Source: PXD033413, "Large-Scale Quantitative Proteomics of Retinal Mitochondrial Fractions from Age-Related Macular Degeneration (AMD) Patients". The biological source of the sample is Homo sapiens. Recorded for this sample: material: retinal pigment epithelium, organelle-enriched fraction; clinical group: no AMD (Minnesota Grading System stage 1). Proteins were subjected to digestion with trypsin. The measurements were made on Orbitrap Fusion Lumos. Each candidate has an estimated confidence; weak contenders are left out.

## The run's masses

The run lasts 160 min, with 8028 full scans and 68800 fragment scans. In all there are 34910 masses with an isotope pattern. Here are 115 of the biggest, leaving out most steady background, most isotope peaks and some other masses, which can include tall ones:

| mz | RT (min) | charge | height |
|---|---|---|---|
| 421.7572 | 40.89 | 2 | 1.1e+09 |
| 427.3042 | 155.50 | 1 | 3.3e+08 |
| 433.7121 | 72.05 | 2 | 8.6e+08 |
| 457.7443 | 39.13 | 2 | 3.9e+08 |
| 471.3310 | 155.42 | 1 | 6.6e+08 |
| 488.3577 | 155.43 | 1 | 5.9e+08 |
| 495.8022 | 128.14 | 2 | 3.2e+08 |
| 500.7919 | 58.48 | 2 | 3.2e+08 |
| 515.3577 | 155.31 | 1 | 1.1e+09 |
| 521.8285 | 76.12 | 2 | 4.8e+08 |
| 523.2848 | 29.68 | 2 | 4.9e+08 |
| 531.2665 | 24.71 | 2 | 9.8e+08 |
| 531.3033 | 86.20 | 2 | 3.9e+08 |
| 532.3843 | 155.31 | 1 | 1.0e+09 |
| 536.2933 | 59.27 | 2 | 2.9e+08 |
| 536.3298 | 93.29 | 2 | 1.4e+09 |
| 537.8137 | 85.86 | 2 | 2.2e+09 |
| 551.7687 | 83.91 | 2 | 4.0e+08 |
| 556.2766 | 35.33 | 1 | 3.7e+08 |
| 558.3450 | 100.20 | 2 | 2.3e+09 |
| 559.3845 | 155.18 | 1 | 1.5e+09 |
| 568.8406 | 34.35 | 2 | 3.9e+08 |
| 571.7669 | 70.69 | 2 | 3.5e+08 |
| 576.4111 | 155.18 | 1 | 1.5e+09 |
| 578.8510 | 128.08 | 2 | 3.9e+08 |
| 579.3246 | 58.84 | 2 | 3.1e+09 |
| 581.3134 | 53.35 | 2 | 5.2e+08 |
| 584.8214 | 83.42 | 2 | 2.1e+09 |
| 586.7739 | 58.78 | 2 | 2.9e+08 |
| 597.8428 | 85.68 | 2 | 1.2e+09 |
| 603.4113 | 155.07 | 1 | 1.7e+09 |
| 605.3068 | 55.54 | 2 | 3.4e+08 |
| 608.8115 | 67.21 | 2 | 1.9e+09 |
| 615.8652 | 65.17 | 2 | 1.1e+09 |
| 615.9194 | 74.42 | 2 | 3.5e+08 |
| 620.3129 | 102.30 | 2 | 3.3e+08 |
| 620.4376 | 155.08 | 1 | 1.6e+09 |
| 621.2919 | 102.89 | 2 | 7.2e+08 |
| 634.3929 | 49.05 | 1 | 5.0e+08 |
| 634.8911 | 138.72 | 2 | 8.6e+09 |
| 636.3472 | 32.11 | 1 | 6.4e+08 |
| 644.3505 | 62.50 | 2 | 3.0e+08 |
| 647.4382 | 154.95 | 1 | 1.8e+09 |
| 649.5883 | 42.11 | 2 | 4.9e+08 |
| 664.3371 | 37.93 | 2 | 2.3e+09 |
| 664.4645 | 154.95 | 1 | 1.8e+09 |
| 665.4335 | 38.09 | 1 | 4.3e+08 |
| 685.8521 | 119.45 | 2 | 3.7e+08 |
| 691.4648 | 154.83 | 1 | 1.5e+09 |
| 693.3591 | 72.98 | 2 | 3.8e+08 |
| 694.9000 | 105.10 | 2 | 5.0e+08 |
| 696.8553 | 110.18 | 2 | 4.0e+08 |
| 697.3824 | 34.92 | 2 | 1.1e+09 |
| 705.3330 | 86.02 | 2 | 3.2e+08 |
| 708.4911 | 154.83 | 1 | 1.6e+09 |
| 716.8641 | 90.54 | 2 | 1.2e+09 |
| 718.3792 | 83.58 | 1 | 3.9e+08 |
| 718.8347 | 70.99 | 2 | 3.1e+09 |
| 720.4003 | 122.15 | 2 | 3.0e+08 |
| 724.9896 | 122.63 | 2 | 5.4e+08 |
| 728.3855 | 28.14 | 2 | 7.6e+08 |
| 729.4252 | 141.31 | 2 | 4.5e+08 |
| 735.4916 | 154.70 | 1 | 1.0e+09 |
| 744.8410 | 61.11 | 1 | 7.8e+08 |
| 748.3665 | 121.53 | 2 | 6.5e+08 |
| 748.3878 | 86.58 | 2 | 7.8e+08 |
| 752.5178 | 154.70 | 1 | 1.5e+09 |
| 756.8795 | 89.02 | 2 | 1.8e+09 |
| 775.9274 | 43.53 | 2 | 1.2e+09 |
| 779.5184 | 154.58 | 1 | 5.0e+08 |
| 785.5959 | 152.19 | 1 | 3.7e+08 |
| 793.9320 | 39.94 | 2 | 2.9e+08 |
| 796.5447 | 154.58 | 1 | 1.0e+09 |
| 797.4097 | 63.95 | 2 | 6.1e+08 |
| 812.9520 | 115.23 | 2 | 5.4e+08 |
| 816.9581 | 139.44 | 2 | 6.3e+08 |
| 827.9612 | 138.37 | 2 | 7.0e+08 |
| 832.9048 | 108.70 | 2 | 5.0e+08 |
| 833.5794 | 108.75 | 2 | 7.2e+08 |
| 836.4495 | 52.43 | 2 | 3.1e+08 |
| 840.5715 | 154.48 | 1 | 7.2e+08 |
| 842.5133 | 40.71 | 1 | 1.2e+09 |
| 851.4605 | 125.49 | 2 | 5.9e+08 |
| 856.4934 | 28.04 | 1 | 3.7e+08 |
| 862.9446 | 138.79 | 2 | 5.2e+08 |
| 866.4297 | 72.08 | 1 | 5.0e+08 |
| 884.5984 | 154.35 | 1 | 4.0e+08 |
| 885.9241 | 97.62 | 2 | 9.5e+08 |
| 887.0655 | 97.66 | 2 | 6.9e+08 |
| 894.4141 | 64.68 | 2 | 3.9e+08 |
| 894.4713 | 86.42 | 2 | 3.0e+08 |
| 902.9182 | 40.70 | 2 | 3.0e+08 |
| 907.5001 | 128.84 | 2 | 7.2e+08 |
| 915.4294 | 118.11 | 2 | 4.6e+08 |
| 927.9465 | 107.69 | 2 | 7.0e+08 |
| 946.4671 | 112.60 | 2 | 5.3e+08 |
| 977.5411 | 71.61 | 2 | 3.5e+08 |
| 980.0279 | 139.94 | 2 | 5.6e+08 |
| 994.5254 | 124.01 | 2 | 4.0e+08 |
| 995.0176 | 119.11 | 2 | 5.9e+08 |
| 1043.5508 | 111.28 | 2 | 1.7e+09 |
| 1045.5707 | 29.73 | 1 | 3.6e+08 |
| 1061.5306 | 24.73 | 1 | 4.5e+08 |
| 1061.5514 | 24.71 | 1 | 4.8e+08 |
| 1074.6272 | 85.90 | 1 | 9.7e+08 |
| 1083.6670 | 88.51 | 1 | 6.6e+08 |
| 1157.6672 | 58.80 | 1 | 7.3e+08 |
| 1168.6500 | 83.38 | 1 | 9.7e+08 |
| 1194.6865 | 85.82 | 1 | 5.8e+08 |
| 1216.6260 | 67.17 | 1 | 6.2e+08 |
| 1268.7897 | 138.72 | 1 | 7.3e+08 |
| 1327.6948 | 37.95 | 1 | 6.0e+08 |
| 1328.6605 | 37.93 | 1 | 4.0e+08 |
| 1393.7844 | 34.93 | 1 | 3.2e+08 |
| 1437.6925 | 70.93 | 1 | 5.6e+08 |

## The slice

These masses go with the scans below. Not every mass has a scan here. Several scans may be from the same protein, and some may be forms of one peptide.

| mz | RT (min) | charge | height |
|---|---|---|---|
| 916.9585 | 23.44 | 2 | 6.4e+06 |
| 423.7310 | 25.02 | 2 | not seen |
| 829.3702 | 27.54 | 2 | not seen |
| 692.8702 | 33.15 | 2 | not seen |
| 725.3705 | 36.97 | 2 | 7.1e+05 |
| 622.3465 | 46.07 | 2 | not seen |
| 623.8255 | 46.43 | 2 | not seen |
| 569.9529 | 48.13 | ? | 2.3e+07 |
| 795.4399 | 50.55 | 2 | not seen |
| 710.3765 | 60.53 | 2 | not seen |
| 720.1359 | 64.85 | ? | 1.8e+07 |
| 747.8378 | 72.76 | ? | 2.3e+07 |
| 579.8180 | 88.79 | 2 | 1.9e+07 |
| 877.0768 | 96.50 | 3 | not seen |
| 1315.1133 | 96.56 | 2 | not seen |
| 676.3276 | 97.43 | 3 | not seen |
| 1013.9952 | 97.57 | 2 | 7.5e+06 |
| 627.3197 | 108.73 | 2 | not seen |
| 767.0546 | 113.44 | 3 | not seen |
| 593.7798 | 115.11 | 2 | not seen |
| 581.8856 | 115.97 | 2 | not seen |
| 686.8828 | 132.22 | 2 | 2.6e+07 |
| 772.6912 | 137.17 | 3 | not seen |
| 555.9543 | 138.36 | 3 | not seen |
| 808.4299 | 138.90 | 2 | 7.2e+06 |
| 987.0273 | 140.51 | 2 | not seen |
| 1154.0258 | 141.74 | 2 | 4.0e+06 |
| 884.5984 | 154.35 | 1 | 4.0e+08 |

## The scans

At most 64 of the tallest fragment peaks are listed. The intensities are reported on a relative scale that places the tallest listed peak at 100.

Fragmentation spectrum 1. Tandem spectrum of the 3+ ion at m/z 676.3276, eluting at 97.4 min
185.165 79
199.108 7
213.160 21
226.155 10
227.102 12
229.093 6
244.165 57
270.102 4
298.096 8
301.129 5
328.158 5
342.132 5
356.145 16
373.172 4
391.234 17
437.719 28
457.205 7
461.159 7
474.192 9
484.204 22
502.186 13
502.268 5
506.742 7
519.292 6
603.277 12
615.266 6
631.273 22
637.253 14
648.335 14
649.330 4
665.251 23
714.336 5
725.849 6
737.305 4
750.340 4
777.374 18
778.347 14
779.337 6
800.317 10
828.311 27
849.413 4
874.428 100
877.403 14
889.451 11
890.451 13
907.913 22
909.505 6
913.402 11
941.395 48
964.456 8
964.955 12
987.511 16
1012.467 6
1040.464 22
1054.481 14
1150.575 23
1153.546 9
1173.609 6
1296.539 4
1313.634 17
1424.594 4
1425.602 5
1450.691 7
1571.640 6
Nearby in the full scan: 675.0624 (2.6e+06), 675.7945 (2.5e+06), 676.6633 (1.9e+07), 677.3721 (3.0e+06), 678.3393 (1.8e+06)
Fragment matches: 244.17 is y2; 391.23 is y3; 519.29 is y4; 648.34 is y5; 777.37 is y6; 874.43 is y7; 437.72 is y7 2+; 987.51 is y8; 1150.58 is y9; 1313.63 is y10; 1450.69 is y11; 725.85 is y11 2+; 907.91 is y14 2+; 964.46 is y15 2+; 213.16 is b2; 714.34 is b6; 877.40 is b7; 1040.46 is b8; 1153.55 is b9; 226.16 is y2-H2O; 502.27 is y4-NH3; 185.17 is a2; 1012.47 is a8; 199.11 is internal PE-CO; 227.10 is internal PE; 270.10 is internal C[Carbamidomethyl]H-CO; 298.10 is internal C[Carbamidomethyl]H; 301.13 is internal HY; 356.15 is internal PEE; 461.16 is internal C[Carbamidomethyl]HY; 484.20 is internal PEEQ; 502.19 is internal GFC[Carbamidomethyl]H; 631.27 is internal PEEQF; 964.96 is y15 2+ isotope
Peptide call: VLGFC[Carbamidomethyl]HYYLPEEQFPK
Assignment confidence: secure
Alternative assignments: nothing close

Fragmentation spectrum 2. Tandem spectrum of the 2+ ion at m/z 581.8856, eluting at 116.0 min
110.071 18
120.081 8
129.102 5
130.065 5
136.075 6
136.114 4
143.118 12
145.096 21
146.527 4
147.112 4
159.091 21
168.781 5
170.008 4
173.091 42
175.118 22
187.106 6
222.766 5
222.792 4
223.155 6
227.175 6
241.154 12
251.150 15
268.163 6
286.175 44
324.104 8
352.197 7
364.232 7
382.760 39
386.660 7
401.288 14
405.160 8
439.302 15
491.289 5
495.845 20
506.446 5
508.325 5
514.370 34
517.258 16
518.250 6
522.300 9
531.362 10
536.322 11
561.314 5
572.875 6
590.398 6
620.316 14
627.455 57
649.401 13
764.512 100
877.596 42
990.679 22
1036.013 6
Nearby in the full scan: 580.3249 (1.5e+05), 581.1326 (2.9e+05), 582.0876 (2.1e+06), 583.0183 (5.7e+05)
Fragment matches: 175.12 is y1; 401.29 is y3; 514.37 is y4; 627.46 is y5; 764.51 is y6; 382.76 is y6 2+; 877.60 is y7; 439.30 is y7 2+; 990.68 is y8; 495.85 is y8 2+; 531.36 is y9 2+; 173.09 is b2; 286.18 is b3; 536.32 is b5; 649.40 is b6; 268.16 is b3-H2O; 145.10 is a2; 508.33 is a5; 572.88 is precursor-H2O 2+; 223.16 is internal LH-CO; 227.18 is internal LL; 251.15 is internal LH; 364.23 is internal LLH; 110.07 is imm. H
Peptide call: TALLHLLLLR
Assignment confidence: secure
Alternative assignments: nothing close

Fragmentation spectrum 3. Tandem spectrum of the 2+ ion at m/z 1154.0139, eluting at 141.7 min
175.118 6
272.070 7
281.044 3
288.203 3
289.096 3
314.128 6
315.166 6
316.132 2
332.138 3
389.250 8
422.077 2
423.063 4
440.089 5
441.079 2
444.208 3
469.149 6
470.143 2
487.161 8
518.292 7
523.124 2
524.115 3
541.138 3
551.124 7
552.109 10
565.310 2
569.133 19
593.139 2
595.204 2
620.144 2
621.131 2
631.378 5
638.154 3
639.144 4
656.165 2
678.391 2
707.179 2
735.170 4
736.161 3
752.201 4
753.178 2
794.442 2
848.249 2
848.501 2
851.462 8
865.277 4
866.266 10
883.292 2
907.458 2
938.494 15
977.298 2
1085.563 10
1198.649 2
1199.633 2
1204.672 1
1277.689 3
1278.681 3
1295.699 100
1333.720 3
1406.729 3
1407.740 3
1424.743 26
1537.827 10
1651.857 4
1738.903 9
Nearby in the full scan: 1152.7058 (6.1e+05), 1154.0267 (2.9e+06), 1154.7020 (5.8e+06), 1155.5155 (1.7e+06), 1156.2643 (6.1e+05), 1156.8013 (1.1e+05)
Fragment matches: 175.12 is y1; 288.20 is y2; 389.25 is y3; 518.29 is y4; 631.38 is y5; 794.44 is y6; 851.46 is y7; 938.49 is y8; 1085.56 is y9; 1198.65 is y10; 1295.70 is y11; 1424.74 is y12; 1537.83 is y13; 1651.86 is y14; 1738.90 is y15; 289.10 is b2; 440.09 is b3; 569.13 is b4; 656.17 is b5; 883.29 is b7; 1277.69 is y11-H2O; 1278.68 is y11-NH3; 1406.73 is y12-H2O; 272.07 is b2-NH3; 422.08 is b3-H2O; 423.06 is b3-NH3; 551.12 is b4-H2O; 552.11 is b4-NH3; 638.15 is b5-H2O; 639.14 is b5-NH3; 752.20 is b6-H2O; 753.18 is b6-NH3; 865.28 is b7-H2O; 866.27 is b7-NH3; 541.14 is a4; 281.04 is internal C[Trioxidation]E; 315.17 is internal SNL; 444.21 is internal ESNL; 1407.74 is y12-H2O isotope
Peptide call: QC[Carbamidomethyl]C[Trioxidation]ESNLEPLFSGYIETLR
Assignment confidence: probable
Alternative assignments: nothing close

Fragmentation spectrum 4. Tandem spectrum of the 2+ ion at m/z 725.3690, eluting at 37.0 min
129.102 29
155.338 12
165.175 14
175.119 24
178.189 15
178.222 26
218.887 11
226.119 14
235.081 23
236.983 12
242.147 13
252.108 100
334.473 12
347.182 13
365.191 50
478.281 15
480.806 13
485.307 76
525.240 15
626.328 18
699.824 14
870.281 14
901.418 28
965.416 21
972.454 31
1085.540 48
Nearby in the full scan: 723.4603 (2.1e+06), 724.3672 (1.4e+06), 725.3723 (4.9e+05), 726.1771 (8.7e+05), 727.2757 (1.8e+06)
Fragment matches: 485.31 is y4; 901.42 is y8; 972.45 is y9; 1085.54 is y10; 252.11 is b2; 365.19 is b3; 478.28 is b4; 965.42 is b9; 129.10 is y1-H2O; 235.08 is b2-NH3; 347.18 is b3-H2O; 226.12 is internal PQ; 242.15 is internal QL
Peptide call: NHILAGN[Deamidated]EDPQLK
Assignment confidence: probable
Alternative assignments: nothing close

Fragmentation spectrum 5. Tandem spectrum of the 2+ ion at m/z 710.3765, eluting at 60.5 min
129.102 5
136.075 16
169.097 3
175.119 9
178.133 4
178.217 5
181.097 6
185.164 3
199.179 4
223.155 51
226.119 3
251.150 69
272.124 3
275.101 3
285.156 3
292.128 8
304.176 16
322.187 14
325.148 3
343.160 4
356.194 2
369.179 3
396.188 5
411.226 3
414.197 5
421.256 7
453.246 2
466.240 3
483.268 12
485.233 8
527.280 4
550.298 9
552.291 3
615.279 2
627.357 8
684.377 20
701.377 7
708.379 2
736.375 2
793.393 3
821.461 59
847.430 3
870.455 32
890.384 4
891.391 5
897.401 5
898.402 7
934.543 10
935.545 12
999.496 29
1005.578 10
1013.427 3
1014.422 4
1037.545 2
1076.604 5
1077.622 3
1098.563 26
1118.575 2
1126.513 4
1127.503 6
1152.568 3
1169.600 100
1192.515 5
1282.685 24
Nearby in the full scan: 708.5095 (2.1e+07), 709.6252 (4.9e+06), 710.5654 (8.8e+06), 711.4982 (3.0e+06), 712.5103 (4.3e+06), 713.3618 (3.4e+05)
Fragment matches: 175.12 is y1; 627.36 is y5; 684.38 is y6; 870.46 is y7; 999.50 is y8; 1098.56 is y9; 1169.60 is y10; 1282.69 is y11; 251.15 is b2; 322.19 is b3; 421.26 is b4; 550.30 is b5; 736.38 is b6; 793.39 is b7; 1152.57 is y10-NH3; 304.18 is b3-H2O; 223.16 is a2; 708.38 is a6; 701.38 is precursor-H2O 2+; 226.12 is internal PQ; 356.19 is internal QNI; 453.25 is internal PQNI
Peptide call: HLAVEWGPQNIR
Assignment confidence: secure
Alternative assignments: nothing close

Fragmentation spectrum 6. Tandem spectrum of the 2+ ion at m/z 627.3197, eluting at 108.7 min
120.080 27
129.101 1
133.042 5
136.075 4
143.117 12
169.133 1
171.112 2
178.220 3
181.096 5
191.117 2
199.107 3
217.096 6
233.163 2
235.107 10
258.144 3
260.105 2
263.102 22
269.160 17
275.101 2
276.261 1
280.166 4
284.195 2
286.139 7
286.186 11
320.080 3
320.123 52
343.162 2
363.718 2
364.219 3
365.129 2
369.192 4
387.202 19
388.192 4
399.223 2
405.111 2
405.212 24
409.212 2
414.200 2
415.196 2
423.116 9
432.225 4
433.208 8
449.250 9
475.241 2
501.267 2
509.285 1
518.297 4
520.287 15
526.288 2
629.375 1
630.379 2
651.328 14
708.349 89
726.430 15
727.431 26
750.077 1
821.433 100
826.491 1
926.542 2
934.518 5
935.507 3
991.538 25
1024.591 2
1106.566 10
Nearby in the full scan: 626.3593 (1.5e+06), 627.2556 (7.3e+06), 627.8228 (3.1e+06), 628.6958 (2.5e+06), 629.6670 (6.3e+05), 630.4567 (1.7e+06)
Fragment matches: 286.19 is y2; 449.25 is y3; 520.29 is y4; 651.33 is y5; 708.35 is y6; 821.43 is y7; 934.52 is y8; 991.54 is y9; 1106.57 is y10; 263.10 is b2; 320.12 is b3; 433.21 is b4; 269.16 is y2-NH3; 432.23 is y3-NH3; 415.20 is b4-H2O; 235.11 is a2; 405.21 is a4; 143.12 is internal GI-CO; 171.11 is internal GI; 260.11 is internal GMA; 284.20 is internal GIL; 286.14 is internal DGI; 399.22 is internal DGIL; 120.08 is imm. F; 136.08 is imm. Y
Peptide call: FDGILGMAYPR[Methyl]
Assignment confidence: probable
Alternative assignments: nothing close

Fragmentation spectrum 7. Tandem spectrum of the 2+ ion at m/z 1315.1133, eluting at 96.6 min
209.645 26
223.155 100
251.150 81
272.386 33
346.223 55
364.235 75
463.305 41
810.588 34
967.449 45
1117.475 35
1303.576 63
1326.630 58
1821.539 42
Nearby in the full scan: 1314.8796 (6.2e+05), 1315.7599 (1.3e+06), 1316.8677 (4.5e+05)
Fragment matches: 1303.58 is y12; 251.15 is b2; 364.24 is b3; 463.31 is b4; 967.45 is b9; 1326.63 is b12; 346.22 is b3-H2O; 223.16 is a2
Peptide call: HIIVAC[Carbamidomethyl]EGSPYVPVHFDASVEDST
Assignment confidence: uncertain
Alternative assignments: nothing close

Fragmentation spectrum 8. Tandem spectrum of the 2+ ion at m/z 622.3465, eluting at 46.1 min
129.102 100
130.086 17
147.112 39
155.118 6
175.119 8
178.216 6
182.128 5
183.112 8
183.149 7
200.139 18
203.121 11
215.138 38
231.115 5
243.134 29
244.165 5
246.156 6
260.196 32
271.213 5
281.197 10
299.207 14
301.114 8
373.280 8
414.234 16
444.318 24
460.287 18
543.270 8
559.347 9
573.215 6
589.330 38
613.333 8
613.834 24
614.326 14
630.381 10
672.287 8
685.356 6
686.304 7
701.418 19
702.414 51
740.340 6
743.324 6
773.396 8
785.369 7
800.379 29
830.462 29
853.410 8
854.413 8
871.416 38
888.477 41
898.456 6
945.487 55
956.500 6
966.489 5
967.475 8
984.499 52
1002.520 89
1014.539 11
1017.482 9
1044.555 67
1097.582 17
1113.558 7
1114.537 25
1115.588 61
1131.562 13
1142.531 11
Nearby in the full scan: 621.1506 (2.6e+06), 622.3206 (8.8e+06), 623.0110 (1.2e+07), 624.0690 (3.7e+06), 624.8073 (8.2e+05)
Fragment matches: 147.11 is y1; 260.20 is y2; 373.28 is y3; 444.32 is y4; 559.35 is y5; 630.38 is y6; 701.42 is y7; 830.46 is y8; 945.49 is y9; 1044.56 is y10; 1115.59 is y11; 200.14 is b2; 299.21 is b3; 414.23 is b4; 685.36 is b7; 800.38 is b8; 871.42 is b9; 984.50 is b10; 1097.58 is b11; 129.10 is y1-H2O; 130.09 is y1-NH3; 182.13 is b2-H2O; 183.11 is b2-NH3; 281.20 is b3-H2O; 853.41 is b9-H2O; 966.49 is b10-H2O; 967.48 is b10-NH3; 271.21 is a3; 956.50 is a10; 613.83 is precursor-NH3 2+; 854.41 is b9-H2O isotope
Peptide call: KAVDEAADALLK
Assignment confidence: secure
Alternative assignments: nothing close
Likely co-fragmented peptide: LENGEIETIAR/2 at m/z 622.83, with 175.12 is y1; 243.13 is b2; 246.16 is y2; 460.29 is y4; 589.33 is y5; 702.41 is y6; 785.37 is b7; 888.48 is y8; 1002.52 is y9; 1131.56 is y10

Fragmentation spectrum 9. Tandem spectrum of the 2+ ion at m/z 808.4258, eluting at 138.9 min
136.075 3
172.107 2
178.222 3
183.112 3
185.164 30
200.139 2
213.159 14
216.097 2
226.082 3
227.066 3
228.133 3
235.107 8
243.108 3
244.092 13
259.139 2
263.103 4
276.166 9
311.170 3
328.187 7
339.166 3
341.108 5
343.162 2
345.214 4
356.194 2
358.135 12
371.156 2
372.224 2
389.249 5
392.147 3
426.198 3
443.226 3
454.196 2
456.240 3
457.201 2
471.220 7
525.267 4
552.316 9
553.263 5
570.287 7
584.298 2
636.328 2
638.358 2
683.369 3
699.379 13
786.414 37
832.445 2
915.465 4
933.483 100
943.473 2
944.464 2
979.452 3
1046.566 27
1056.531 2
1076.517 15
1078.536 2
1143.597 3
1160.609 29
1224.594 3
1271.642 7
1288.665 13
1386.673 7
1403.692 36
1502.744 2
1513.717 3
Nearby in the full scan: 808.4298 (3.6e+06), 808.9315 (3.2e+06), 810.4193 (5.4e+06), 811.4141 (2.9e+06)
Fragment matches: 276.17 is y2; 389.25 is y3; 552.32 is y4; 699.38 is y5; 786.41 is y6; 933.48 is y7; 1046.57 is y8; 1160.61 is y9; 1288.67 is y10; 1403.69 is y11; 1502.74 is y12; 213.16 is b2; 328.19 is b3; 456.24 is b4; 570.29 is b5; 683.37 is b6; 172.11 is y1-NH3; 259.14 is y2-NH3; 372.22 is y3-NH3; 915.47 is y7-H2O; 1271.64 is y10-NH3; 636.33 is y10-NH3 2+; 1386.67 is y11-NH3; 553.26 is b5-NH3; 185.16 is a2; 200.14 is internal NI-CO; 216.10 is internal DQ-CO; 228.13 is internal NI; 235.11 is internal FS; 243.11 is internal QN; 244.09 is internal DQ; 343.16 is internal VDQ; 356.19 is internal QNI; 358.14 is internal DQN; 457.20 is internal VDQN; 471.22 is internal DQNI; 136.08 is imm. Y
Peptide call: LVDQNIFSFYLSR[Methyl]
Assignment confidence: probable
Alternative assignments: nothing close

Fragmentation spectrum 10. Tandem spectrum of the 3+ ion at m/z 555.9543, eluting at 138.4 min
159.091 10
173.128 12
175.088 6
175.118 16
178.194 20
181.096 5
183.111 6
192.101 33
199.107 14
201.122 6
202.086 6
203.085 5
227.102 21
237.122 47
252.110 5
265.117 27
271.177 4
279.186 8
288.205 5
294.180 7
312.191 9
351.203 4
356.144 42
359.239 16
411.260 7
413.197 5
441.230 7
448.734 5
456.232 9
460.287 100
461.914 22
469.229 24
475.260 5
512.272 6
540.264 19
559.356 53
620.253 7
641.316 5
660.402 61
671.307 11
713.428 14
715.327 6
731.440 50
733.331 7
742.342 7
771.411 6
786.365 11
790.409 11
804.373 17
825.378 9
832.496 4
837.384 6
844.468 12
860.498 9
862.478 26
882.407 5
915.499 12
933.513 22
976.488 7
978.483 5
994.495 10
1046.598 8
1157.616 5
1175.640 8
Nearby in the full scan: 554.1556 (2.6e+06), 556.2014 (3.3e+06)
Fragment matches: 175.12 is y1; 288.21 is y2; 359.24 is y3; 460.29 is y4; 559.36 is y5; 660.40 is y6; 731.44 is y7; 862.48 is y8; 933.51 is y9; 1046.60 is y10; 1175.64 is y11; 265.12 is b2; 620.25 is b5; 733.33 is b6; 804.37 is b7; 271.18 is y2-NH3; 713.43 is y7-H2O; 844.47 is y8-H2O; 915.50 is y9-H2O; 715.33 is b6-H2O; 786.37 is b7-H2O; 237.12 is a2; 173.13 is internal TV-CO; 175.09 is internal AM-CO; 181.10 is internal TP-H2O; 183.11 is internal TV-H2O; 199.11 is internal TP; 201.12 is internal TV; 203.09 is internal AM; 227.10 is internal PE; 356.14 is internal PEE; 469.23 is internal PEEI; 540.26 is internal PEEIA; 671.31 is internal PEEIAM
Peptide call: YTPEEIAMATVTALR
Assignment confidence: secure
Alternative assignments: nothing close

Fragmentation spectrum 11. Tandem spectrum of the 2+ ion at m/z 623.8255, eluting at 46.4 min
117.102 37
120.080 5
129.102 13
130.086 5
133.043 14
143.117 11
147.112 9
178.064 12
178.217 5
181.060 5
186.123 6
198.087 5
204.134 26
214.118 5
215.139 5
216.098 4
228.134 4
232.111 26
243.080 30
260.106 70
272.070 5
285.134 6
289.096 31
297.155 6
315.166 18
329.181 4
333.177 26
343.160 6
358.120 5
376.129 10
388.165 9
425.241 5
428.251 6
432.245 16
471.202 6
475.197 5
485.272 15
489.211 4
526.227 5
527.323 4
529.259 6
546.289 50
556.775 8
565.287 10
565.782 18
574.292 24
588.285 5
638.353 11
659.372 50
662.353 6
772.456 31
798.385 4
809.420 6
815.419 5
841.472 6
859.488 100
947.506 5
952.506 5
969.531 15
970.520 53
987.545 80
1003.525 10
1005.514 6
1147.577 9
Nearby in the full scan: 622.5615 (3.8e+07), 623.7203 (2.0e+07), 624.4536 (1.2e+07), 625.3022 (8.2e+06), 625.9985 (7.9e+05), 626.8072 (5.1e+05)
Fragment matches: 147.11 is y1; 204.13 is y2; 333.18 is y3; 432.25 is y4; 546.29 is y5; 659.37 is y6; 772.46 is y7; 859.49 is y8; 987.55 is y9; 1147.58 is y10; 574.29 is y10 2+; 260.11 is b2; 388.17 is b3; 475.20 is b4; 588.29 is b5; 129.10 is y1-H2O; 130.09 is y1-NH3; 186.12 is y2-H2O; 315.17 is y3-H2O; 529.26 is y5-NH3; 841.47 is y8-H2O; 969.53 is y9-H2O; 970.52 is y9-NH3; 485.27 is y9-H2O 2+; 565.29 is y10-H2O 2+; 565.78 is y10-NH3 2+; 798.39 is b7-NH3; 232.11 is a2; 198.09 is internal QS-H2O; 214.12 is internal NV; 216.10 is internal QS; 228.13 is internal IN; 289.10 is internal C[Carbamidomethyl]Q; 329.18 is internal QSL; 343.16 is internal NVE; 358.12 is internal C[Carbamidomethyl]QS-H2O; 376.13 is internal C[Carbamidomethyl]QS; 428.25 is internal SLIN; 489.21 is internal C[Carbamidomethyl]QSL; 133.04 is imm. C(cam)
Peptide call: VC[Carbamidomethyl]QSLINVEGK
Assignment confidence: secure
Alternative assignments: nothing close

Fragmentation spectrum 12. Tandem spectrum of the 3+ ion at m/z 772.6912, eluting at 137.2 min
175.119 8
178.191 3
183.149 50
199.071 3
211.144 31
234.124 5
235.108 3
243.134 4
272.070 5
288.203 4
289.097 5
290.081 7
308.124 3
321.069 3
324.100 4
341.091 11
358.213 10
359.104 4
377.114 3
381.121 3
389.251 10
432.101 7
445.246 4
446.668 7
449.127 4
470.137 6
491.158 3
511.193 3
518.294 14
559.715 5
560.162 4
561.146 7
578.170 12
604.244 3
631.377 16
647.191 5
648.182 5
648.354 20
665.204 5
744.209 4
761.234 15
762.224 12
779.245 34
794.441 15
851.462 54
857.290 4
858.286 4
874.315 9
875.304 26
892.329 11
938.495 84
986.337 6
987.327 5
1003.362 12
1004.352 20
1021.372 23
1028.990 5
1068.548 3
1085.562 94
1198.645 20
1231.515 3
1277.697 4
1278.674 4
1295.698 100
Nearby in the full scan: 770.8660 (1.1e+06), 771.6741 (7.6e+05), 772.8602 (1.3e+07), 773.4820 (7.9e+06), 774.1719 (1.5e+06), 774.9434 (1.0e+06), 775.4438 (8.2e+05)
Relative to scan 3, the neutral mass is about 9.04 Da heavier. Recurring here: that scan's y4, y5, y6, y7, y8, y9, y10 and y11. Shifted by that mass: scan 3's b3 to 449.13, b4 to 578.17, b5 to 665.20, b7 to 892.33.
Fragment matches: 175.12 is y1; 288.20 is y2; 389.25 is y3; 518.29 is y4; 631.38 is y5; 794.44 is y6; 851.46 is y7; 938.50 is y8; 1085.56 is y9; 1198.65 is y10; 1295.70 is y11; 648.35 is y11 2+; 289.10 is b2; 449.13 is b3; 578.17 is b4; 665.20 is b5; 779.25 is b6; 892.33 is b7; 1021.37 is b8; 1231.52 is b10; 1277.70 is y11-H2O; 1278.67 is y11-NH3; 272.07 is b2-NH3; 432.10 is b3-NH3; 560.16 is b4-H2O; 561.15 is b4-NH3; 647.19 is b5-H2O; 761.23 is b6-H2O; 762.22 is b6-NH3; 874.32 is b7-H2O; 875.30 is b7-NH3; 1003.36 is b8-H2O; 1004.35 is b8-NH3; 183.15 is internal PL-CO; 211.14 is internal PL; 235.11 is internal FS; 243.13 is internal LE; 290.08 is internal C[Carbamidomethyl]E; 308.12 is internal SGY; 321.07 is internal C[Carbamidomethyl]C[Carbamidomethyl]; 358.21 is internal PLF; 359.10 is internal C[Carbamidomethyl]ES-H2O; 377.11 is internal C[Carbamidomethyl]ES; 445.25 is internal PLFS; 491.16 is internal C[Carbamidomethyl]ESN
Peptide call: QC[Carbamidomethyl]C[Carbamidomethyl]ESNLEPLFSGYIETLR
Assignment confidence: secure
Alternative assignments: nothing close

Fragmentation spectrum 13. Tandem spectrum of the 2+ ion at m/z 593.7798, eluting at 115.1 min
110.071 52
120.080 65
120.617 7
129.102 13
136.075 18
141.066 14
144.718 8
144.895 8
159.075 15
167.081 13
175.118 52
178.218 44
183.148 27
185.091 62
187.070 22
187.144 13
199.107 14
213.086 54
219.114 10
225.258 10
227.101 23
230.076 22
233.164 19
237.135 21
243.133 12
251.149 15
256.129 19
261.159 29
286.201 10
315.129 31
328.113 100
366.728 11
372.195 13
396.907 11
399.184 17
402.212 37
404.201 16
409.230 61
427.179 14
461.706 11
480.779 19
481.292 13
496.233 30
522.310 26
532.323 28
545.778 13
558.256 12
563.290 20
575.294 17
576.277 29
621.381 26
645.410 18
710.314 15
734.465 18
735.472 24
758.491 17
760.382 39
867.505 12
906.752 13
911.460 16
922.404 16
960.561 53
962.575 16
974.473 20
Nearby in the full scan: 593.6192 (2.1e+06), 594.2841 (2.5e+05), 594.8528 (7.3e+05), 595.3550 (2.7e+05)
Fragment matches: 402.21 is y3; 760.38 is y6; 974.47 is y8; 213.09 is b2; 328.11 is b3; 427.18 is b4; 922.40 is b8; 461.71 is b8 2+; 185.09 is a2; 399.18 is a4; 496.23 is internal NMLH; 110.07 is imm. H; 120.08 is imm. F
Peptide call: DPDVNMLHVF
Assignment confidence: probable
Alternative assignments: nothing close

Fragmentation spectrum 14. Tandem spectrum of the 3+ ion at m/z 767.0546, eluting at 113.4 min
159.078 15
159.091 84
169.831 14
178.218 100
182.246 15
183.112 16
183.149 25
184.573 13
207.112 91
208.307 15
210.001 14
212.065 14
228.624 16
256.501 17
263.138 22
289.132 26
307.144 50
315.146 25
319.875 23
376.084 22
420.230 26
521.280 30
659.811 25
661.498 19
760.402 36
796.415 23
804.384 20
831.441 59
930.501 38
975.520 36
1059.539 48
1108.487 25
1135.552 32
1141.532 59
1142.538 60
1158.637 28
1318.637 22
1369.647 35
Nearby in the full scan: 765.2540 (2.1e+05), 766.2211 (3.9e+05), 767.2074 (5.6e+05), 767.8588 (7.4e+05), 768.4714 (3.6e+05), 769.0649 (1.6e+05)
Fragment matches: 307.14 is y2; 420.23 is y3; 521.28 is y4; 760.40 is y7; 831.44 is y8; 930.50 is y9; 1059.54 is y10; 1158.64 is y11; 1141.53 is b9; 1369.65 is b11; 289.13 is y2-H2O; 207.11 is a2; 315.15 is internal WQ; 159.09 is imm. W; 1142.54 is b9 isotope
Peptide call: AYWQVHLDQVEVAS[Dehydrated]GLTLC[Carbamidomethyl]K
Assignment confidence: outside chance
Alternative assignments: nothing close

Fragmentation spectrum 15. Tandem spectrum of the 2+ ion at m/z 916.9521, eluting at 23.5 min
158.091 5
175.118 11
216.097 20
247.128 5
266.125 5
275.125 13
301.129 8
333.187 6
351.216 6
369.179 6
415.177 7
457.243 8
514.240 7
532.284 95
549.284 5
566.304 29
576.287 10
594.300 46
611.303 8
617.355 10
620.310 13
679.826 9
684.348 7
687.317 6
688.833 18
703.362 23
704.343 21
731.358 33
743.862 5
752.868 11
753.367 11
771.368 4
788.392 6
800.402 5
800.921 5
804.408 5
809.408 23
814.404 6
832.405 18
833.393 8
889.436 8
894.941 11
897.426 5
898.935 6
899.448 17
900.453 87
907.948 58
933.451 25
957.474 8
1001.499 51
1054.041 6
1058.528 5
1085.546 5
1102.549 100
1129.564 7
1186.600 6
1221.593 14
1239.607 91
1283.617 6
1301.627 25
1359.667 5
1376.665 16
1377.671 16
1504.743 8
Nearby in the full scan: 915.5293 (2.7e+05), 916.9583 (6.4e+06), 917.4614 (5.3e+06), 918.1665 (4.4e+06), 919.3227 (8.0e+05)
Fragment matches: 175.12 is y1; 333.19 is y3; 532.28 is y6; 704.34 is y8; 900.45 is y10; 1001.50 is y11; 1102.55 is y12; 1239.61 is y13; 620.31 is y13 2+; 1376.67 is y14; 688.83 is y14 2+; 1504.74 is y16; 752.87 is y16 2+; 809.41 is y17 2+; 216.10 is b2; 457.24 is b5; 594.30 is b6; 731.36 is b7; 832.41 is b8; 933.45 is b9; 1129.56 is b11; 1186.60 is b12; 1301.63 is b13; 679.83 is b14 2+; 158.09 is y1-NH3; 1221.59 is y13-H2O; 611.30 is y13-H2O 2+; 743.86 is y16-H2O 2+; 800.40 is y17-H2O 2+; 369.18 is b4-NH3; 576.29 is b6-H2O; 814.40 is b8-H2O; 1283.62 is b13-H2O; 566.30 is a6; 703.36 is a7; 804.41 is a8; 907.95 is precursor-H2O 2+; 247.13 is internal HH-CO; 266.13 is internal GAH; 275.13 is internal HH; 753.37 is y16 2+ isotope; 1377.67 is y14 isotope
Peptide call: SQLGAHHTTPVGDGAAGTR
Assignment confidence: secure
Alternative assignments: nothing close

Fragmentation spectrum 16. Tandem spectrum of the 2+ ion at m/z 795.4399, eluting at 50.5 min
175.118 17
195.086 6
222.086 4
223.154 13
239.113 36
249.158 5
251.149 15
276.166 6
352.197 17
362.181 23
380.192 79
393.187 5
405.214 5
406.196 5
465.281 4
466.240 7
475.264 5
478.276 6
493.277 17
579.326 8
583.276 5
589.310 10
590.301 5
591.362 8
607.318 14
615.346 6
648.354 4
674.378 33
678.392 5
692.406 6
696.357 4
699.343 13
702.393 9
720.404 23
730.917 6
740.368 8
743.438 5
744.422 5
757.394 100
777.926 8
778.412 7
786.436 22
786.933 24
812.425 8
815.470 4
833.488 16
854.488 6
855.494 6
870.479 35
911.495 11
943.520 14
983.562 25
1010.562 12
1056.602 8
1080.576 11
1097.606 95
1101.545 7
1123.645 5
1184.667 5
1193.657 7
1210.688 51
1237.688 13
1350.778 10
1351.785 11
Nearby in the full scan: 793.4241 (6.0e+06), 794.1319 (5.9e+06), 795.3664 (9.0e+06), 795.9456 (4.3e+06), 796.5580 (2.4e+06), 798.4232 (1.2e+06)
Fragment matches: 175.12 is y1; 757.39 is y6; 870.48 is y7; 983.56 is y8; 1097.61 is y9; 1210.69 is y10; 674.38 is y11 2+; 730.92 is y12 2+; 380.19 is b3; 493.28 is b4; 607.32 is b5; 720.40 is b6; 833.49 is b7; 740.37 is y6-NH3; 1080.58 is y9-NH3; 1193.66 is y10-NH3; 362.18 is b3-H2O; 475.26 is b4-H2O; 589.31 is b5-H2O; 702.39 is b6-H2O; 815.47 is b7-H2O; 352.20 is a3; 465.28 is a4; 579.33 is a5; 692.41 is a6; 786.44 is precursor-H2O 2+; 786.93 is precursor-NH3 2+; 223.15 is internal LH-CO; 251.15 is internal LH; 478.28 is internal LHIN
Peptide call: ELHINLIPNKQDR
Assignment confidence: secure
Alternative assignments: nothing close

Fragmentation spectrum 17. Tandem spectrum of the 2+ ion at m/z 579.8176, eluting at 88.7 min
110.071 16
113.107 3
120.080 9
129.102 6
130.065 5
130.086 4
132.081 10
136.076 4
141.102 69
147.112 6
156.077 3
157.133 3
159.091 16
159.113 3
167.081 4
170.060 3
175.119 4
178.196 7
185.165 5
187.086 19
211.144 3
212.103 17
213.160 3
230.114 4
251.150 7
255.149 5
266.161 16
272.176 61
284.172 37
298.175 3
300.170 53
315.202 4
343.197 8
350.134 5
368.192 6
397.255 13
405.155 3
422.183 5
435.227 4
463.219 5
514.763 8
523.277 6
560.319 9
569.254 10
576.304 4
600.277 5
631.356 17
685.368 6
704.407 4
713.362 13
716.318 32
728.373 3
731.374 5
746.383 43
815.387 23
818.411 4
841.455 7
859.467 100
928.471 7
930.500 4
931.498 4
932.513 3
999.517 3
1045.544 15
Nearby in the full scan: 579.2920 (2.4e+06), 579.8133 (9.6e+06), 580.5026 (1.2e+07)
Fragment matches: 147.11 is y1; 284.17 is y2; 397.26 is y3; 560.32 is y4; 631.36 is y5; 746.38 is y6; 859.47 is y7; 1045.54 is y8; 523.28 is y8 2+; 300.17 is b2; 129.10 is y1-H2O; 130.09 is y1-NH3; 266.16 is y2-H2O; 728.37 is y6-H2O; 841.46 is y7-H2O; 514.76 is y8-NH3 2+; 272.18 is a2; 251.15 is internal LH; 350.13 is internal DAY; 463.22 is internal LDAY; 110.07 is imm. H; 136.08 is imm. Y; 159.09 is imm. W
Peptide call: LWLDAYLHK
Assignment confidence: secure
Alternative assignments: nothing close

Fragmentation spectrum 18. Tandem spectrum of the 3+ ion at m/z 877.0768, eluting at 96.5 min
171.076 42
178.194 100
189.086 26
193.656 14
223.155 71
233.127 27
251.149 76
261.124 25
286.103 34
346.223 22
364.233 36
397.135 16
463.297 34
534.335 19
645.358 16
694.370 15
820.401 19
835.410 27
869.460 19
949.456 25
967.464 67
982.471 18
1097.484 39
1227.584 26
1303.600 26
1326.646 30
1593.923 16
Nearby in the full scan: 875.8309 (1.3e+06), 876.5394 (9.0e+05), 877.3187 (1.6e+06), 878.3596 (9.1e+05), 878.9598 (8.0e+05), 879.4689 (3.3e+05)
Fragment matches: 1303.60 is y12; 251.15 is b2; 364.23 is b3; 463.30 is b4; 534.34 is b5; 694.37 is b6; 967.46 is b9; 1227.58 is b11; 1326.65 is b12; 189.09 is y2-H2O; 346.22 is b3-H2O; 949.46 is b9-H2O; 223.16 is a2; 233.13 is internal PY-CO; 261.12 is internal PY
Peptide call: HIIVAC[Carbamidomethyl]EGSPYVPVHFDASVEDST
Assignment confidence: probable
Alternative assignments: nothing close

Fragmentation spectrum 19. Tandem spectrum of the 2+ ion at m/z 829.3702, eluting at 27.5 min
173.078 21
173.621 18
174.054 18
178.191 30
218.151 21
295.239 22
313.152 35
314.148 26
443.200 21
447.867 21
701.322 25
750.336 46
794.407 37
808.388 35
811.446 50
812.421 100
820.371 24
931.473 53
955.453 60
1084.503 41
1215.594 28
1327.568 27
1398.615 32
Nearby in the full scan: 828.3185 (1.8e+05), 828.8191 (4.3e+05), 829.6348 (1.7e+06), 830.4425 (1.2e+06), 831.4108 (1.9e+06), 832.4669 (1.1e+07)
Fragment matches: 218.15 is y2; 808.39 is y7; 955.45 is y8; 1084.50 is y9; 1327.57 is y11; 1398.62 is y12; 750.34 is y13 2+; 313.15 is b4-H2O; 820.37 is precursor-H2O 2+
Peptide call: SATADQEFSKEDMAK
Assignment confidence: secure
Alternative assignments: nothing close

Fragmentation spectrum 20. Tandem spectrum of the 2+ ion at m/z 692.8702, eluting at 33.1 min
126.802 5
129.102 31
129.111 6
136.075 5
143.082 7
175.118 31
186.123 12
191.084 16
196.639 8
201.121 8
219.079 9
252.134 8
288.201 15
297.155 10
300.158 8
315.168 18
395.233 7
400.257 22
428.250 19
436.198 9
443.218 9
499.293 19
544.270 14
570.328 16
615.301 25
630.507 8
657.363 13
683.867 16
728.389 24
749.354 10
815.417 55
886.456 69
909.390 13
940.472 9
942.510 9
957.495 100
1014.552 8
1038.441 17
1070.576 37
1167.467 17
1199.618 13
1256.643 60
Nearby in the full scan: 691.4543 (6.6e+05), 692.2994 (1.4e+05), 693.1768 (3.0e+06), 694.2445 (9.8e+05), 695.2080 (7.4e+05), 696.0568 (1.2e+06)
Fragment matches: 175.12 is y1; 443.22 is y3; 544.27 is y4; 615.30 is y5; 728.39 is y6; 815.42 is y7; 886.46 is y8; 957.50 is y9; 1070.58 is y10; 1199.62 is y11; 1256.64 is y12; 186.12 is b2; 315.17 is b3; 428.25 is b4; 499.29 is b5; 570.33 is b6; 657.36 is b7; 942.51 is b10; 940.47 is y9-NH3; 297.16 is b3-H2O; 400.26 is a4; 683.87 is precursor-H2O 2+; 143.08 is internal AA; 300.16 is internal GEI
Peptide call: KGEIAASIATHMR
Assignment confidence: probable
Alternative assignments: nothing close

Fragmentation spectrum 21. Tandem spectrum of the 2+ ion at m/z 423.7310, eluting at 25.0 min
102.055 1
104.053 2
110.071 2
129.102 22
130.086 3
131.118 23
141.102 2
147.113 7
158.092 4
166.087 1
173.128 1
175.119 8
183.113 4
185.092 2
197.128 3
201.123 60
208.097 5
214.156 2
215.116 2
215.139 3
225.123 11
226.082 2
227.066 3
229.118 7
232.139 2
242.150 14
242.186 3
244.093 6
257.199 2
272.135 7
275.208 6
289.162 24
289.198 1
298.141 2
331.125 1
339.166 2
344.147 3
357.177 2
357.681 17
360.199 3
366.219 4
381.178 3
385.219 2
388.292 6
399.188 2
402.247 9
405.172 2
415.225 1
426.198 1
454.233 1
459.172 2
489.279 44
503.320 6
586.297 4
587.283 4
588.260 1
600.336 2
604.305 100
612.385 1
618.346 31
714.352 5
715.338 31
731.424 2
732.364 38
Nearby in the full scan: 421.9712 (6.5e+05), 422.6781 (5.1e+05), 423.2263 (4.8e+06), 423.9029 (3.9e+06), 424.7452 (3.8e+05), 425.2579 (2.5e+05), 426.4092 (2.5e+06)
Fragment matches: 147.11 is y1; 275.21 is y2; 388.29 is y3; 503.32 is y4; 618.35 is y5; 731.42 is y6; 366.22 is y6 2+; 229.12 is b2; 344.15 is b3; 459.17 is b4; 129.10 is y1-H2O; 130.09 is y1-NH3; 257.20 is y2-H2O; 600.34 is y5-H2O; 201.12 is a2
Peptide call: DLDDLKK
Assignment confidence: probable
Alternative assignments: nothing close
Likely co-fragmented peptide: IQDSLGGR/2 at m/z 423.23, with 175.12 is y1; 232.14 is y2; 242.15 is b2; 289.16 is y3; 357.18 is b3; 402.25 is y4; 489.28 is y5; 604.31 is y6; 732.36 is y7

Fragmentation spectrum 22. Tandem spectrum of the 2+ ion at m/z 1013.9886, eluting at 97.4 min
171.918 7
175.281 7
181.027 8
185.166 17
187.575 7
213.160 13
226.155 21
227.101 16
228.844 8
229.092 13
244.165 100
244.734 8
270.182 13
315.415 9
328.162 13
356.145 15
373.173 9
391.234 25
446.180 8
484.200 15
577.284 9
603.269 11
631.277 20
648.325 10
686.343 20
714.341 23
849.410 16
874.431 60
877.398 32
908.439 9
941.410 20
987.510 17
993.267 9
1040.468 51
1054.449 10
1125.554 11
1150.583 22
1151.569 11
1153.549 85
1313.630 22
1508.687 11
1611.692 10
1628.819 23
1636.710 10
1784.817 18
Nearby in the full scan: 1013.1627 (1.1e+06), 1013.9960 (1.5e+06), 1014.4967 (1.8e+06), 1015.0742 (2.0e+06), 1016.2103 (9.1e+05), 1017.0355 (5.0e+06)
The same neutral mass as scan 1, in a different charge state and at about the same time. Recurring here: that scan's b8, b9, y2, y3, y7, y8, y9 and y10.
Fragment matches: 244.17 is y2; 391.23 is y3; 874.43 is y7; 987.51 is y8; 1150.58 is y9; 1313.63 is y10; 213.16 is b2; 270.18 is b3; 577.28 is b5; 714.34 is b6; 877.40 is b7; 1040.47 is b8; 1153.55 is b9; 1508.69 is b12; 226.16 is y2-H2O; 185.17 is a2; 686.34 is a6; 849.41 is a7; 1125.55 is a9; 227.10 is internal PE; 356.15 is internal PEE; 631.28 is internal PEEQF
Peptide call: VLGFC[Carbamidomethyl]HYYLPEEQFPK
Assignment confidence: secure
Alternative assignments: nothing close

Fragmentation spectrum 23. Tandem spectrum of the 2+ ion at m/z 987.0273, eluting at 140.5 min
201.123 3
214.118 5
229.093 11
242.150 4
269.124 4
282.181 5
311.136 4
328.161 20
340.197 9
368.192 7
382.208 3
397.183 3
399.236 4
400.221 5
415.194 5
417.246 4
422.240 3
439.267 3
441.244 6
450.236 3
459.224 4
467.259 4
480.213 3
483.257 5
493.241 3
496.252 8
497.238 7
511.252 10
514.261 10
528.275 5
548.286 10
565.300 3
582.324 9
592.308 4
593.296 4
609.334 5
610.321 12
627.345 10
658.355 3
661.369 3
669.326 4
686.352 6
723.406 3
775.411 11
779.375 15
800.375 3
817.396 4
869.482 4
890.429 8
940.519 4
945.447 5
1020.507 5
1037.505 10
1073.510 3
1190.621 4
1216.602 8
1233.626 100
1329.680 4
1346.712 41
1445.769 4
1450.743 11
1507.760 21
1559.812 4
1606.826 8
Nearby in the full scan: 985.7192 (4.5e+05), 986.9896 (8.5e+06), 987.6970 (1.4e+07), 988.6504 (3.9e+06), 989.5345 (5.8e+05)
Fragment matches: no ion series assigned
Peptide call: unknown

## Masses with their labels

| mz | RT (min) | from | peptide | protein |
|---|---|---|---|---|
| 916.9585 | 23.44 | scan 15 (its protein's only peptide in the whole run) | SQLGAHHTTPVGDGAAGTR | TMEM41B (rests on one peptide) |
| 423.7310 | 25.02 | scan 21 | DLDDLKK | ATP1A3 |
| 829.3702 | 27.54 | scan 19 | SATADQEFSKEDMAK | PANK4 |
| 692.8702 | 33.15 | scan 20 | KGEIAASIATHMR | SCO1 |
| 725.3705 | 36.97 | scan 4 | NHILAGN[Deamidated]EDPQLK | MIOS |
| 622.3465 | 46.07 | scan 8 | KAVDEAADALLK | IMMT |
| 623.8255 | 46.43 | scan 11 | VC[Carbamidomethyl]QSLINVEGK | PIP4P1 |
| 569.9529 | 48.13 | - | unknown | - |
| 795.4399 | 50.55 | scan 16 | ELHINLIPNKQDR | HSP90AA1 |
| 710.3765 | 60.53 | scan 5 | HLAVEWGPQNIR | DECR2 |
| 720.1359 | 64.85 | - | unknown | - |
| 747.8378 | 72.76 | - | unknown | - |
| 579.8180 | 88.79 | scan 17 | LWLDAYLHK | FADS2 |
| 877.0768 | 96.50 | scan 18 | HIIVAC[Carbamidomethyl]EGSPYVPVHFDASVEDST | RNASE1 |
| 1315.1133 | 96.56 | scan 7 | HIIVAC[Carbamidomethyl]EGSPYVPVHFDASVEDST (uncertain) | RNASE1, if the peptide is right |
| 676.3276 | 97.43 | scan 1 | VLGFC[Carbamidomethyl]HYYLPEEQFPK | ATP1A3 |
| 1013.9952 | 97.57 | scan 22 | VLGFC[Carbamidomethyl]HYYLPEEQFPK | ATP1A3 |
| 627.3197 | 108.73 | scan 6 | FDGILGMAYPR[Methyl] | CTSD |
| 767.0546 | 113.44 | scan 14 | AYWQVHLDQVEVAS[Dehydrated]GLTLC[Carbamidomethyl]K (only a guess) | CTSD, if the peptide is right |
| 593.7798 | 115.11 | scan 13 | DPDVNMLHVF | FADS2 |
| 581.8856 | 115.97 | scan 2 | TALLHLLLLR | ITPRIP |
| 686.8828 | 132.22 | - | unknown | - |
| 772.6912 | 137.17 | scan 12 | QC[Carbamidomethyl]C[Carbamidomethyl]ESNLEPLFSGYIETLR | - |
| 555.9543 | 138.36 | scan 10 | YTPEEIAMATVTALR | ALDOC |
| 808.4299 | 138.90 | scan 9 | LVDQNIFSFYLSR[Methyl] | CTSD |
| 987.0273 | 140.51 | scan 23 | unknown | - |
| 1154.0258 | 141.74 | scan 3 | QC[Carbamidomethyl]C[Trioxidation]ESNLEPLFSGYIETLR | - |
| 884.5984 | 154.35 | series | likely a PEG-type polymer or detergent, one of a series with steps of C2H4O | - |

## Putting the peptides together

- Scans 1, 21 and 22: 2 peptides of Sodium/potassium-transporting ATPase subunit alpha-3 (ATP1A3, P13637). These scans cover residues 21-27 and 542-557 of its 1013 residues.
- Scans 6 and 9: 2 peptides of Cathepsin D (CTSD, P07339). These scans cover residues 195-205 and 223-235 of its 412 residues. Scan 14 may belong here too.
- Scans 13 and 17: 2 peptides of Acyl-CoA 6-desaturase (FADS2, O95864). These scans cover residues 230-239 and 436-444 of its 444 residues.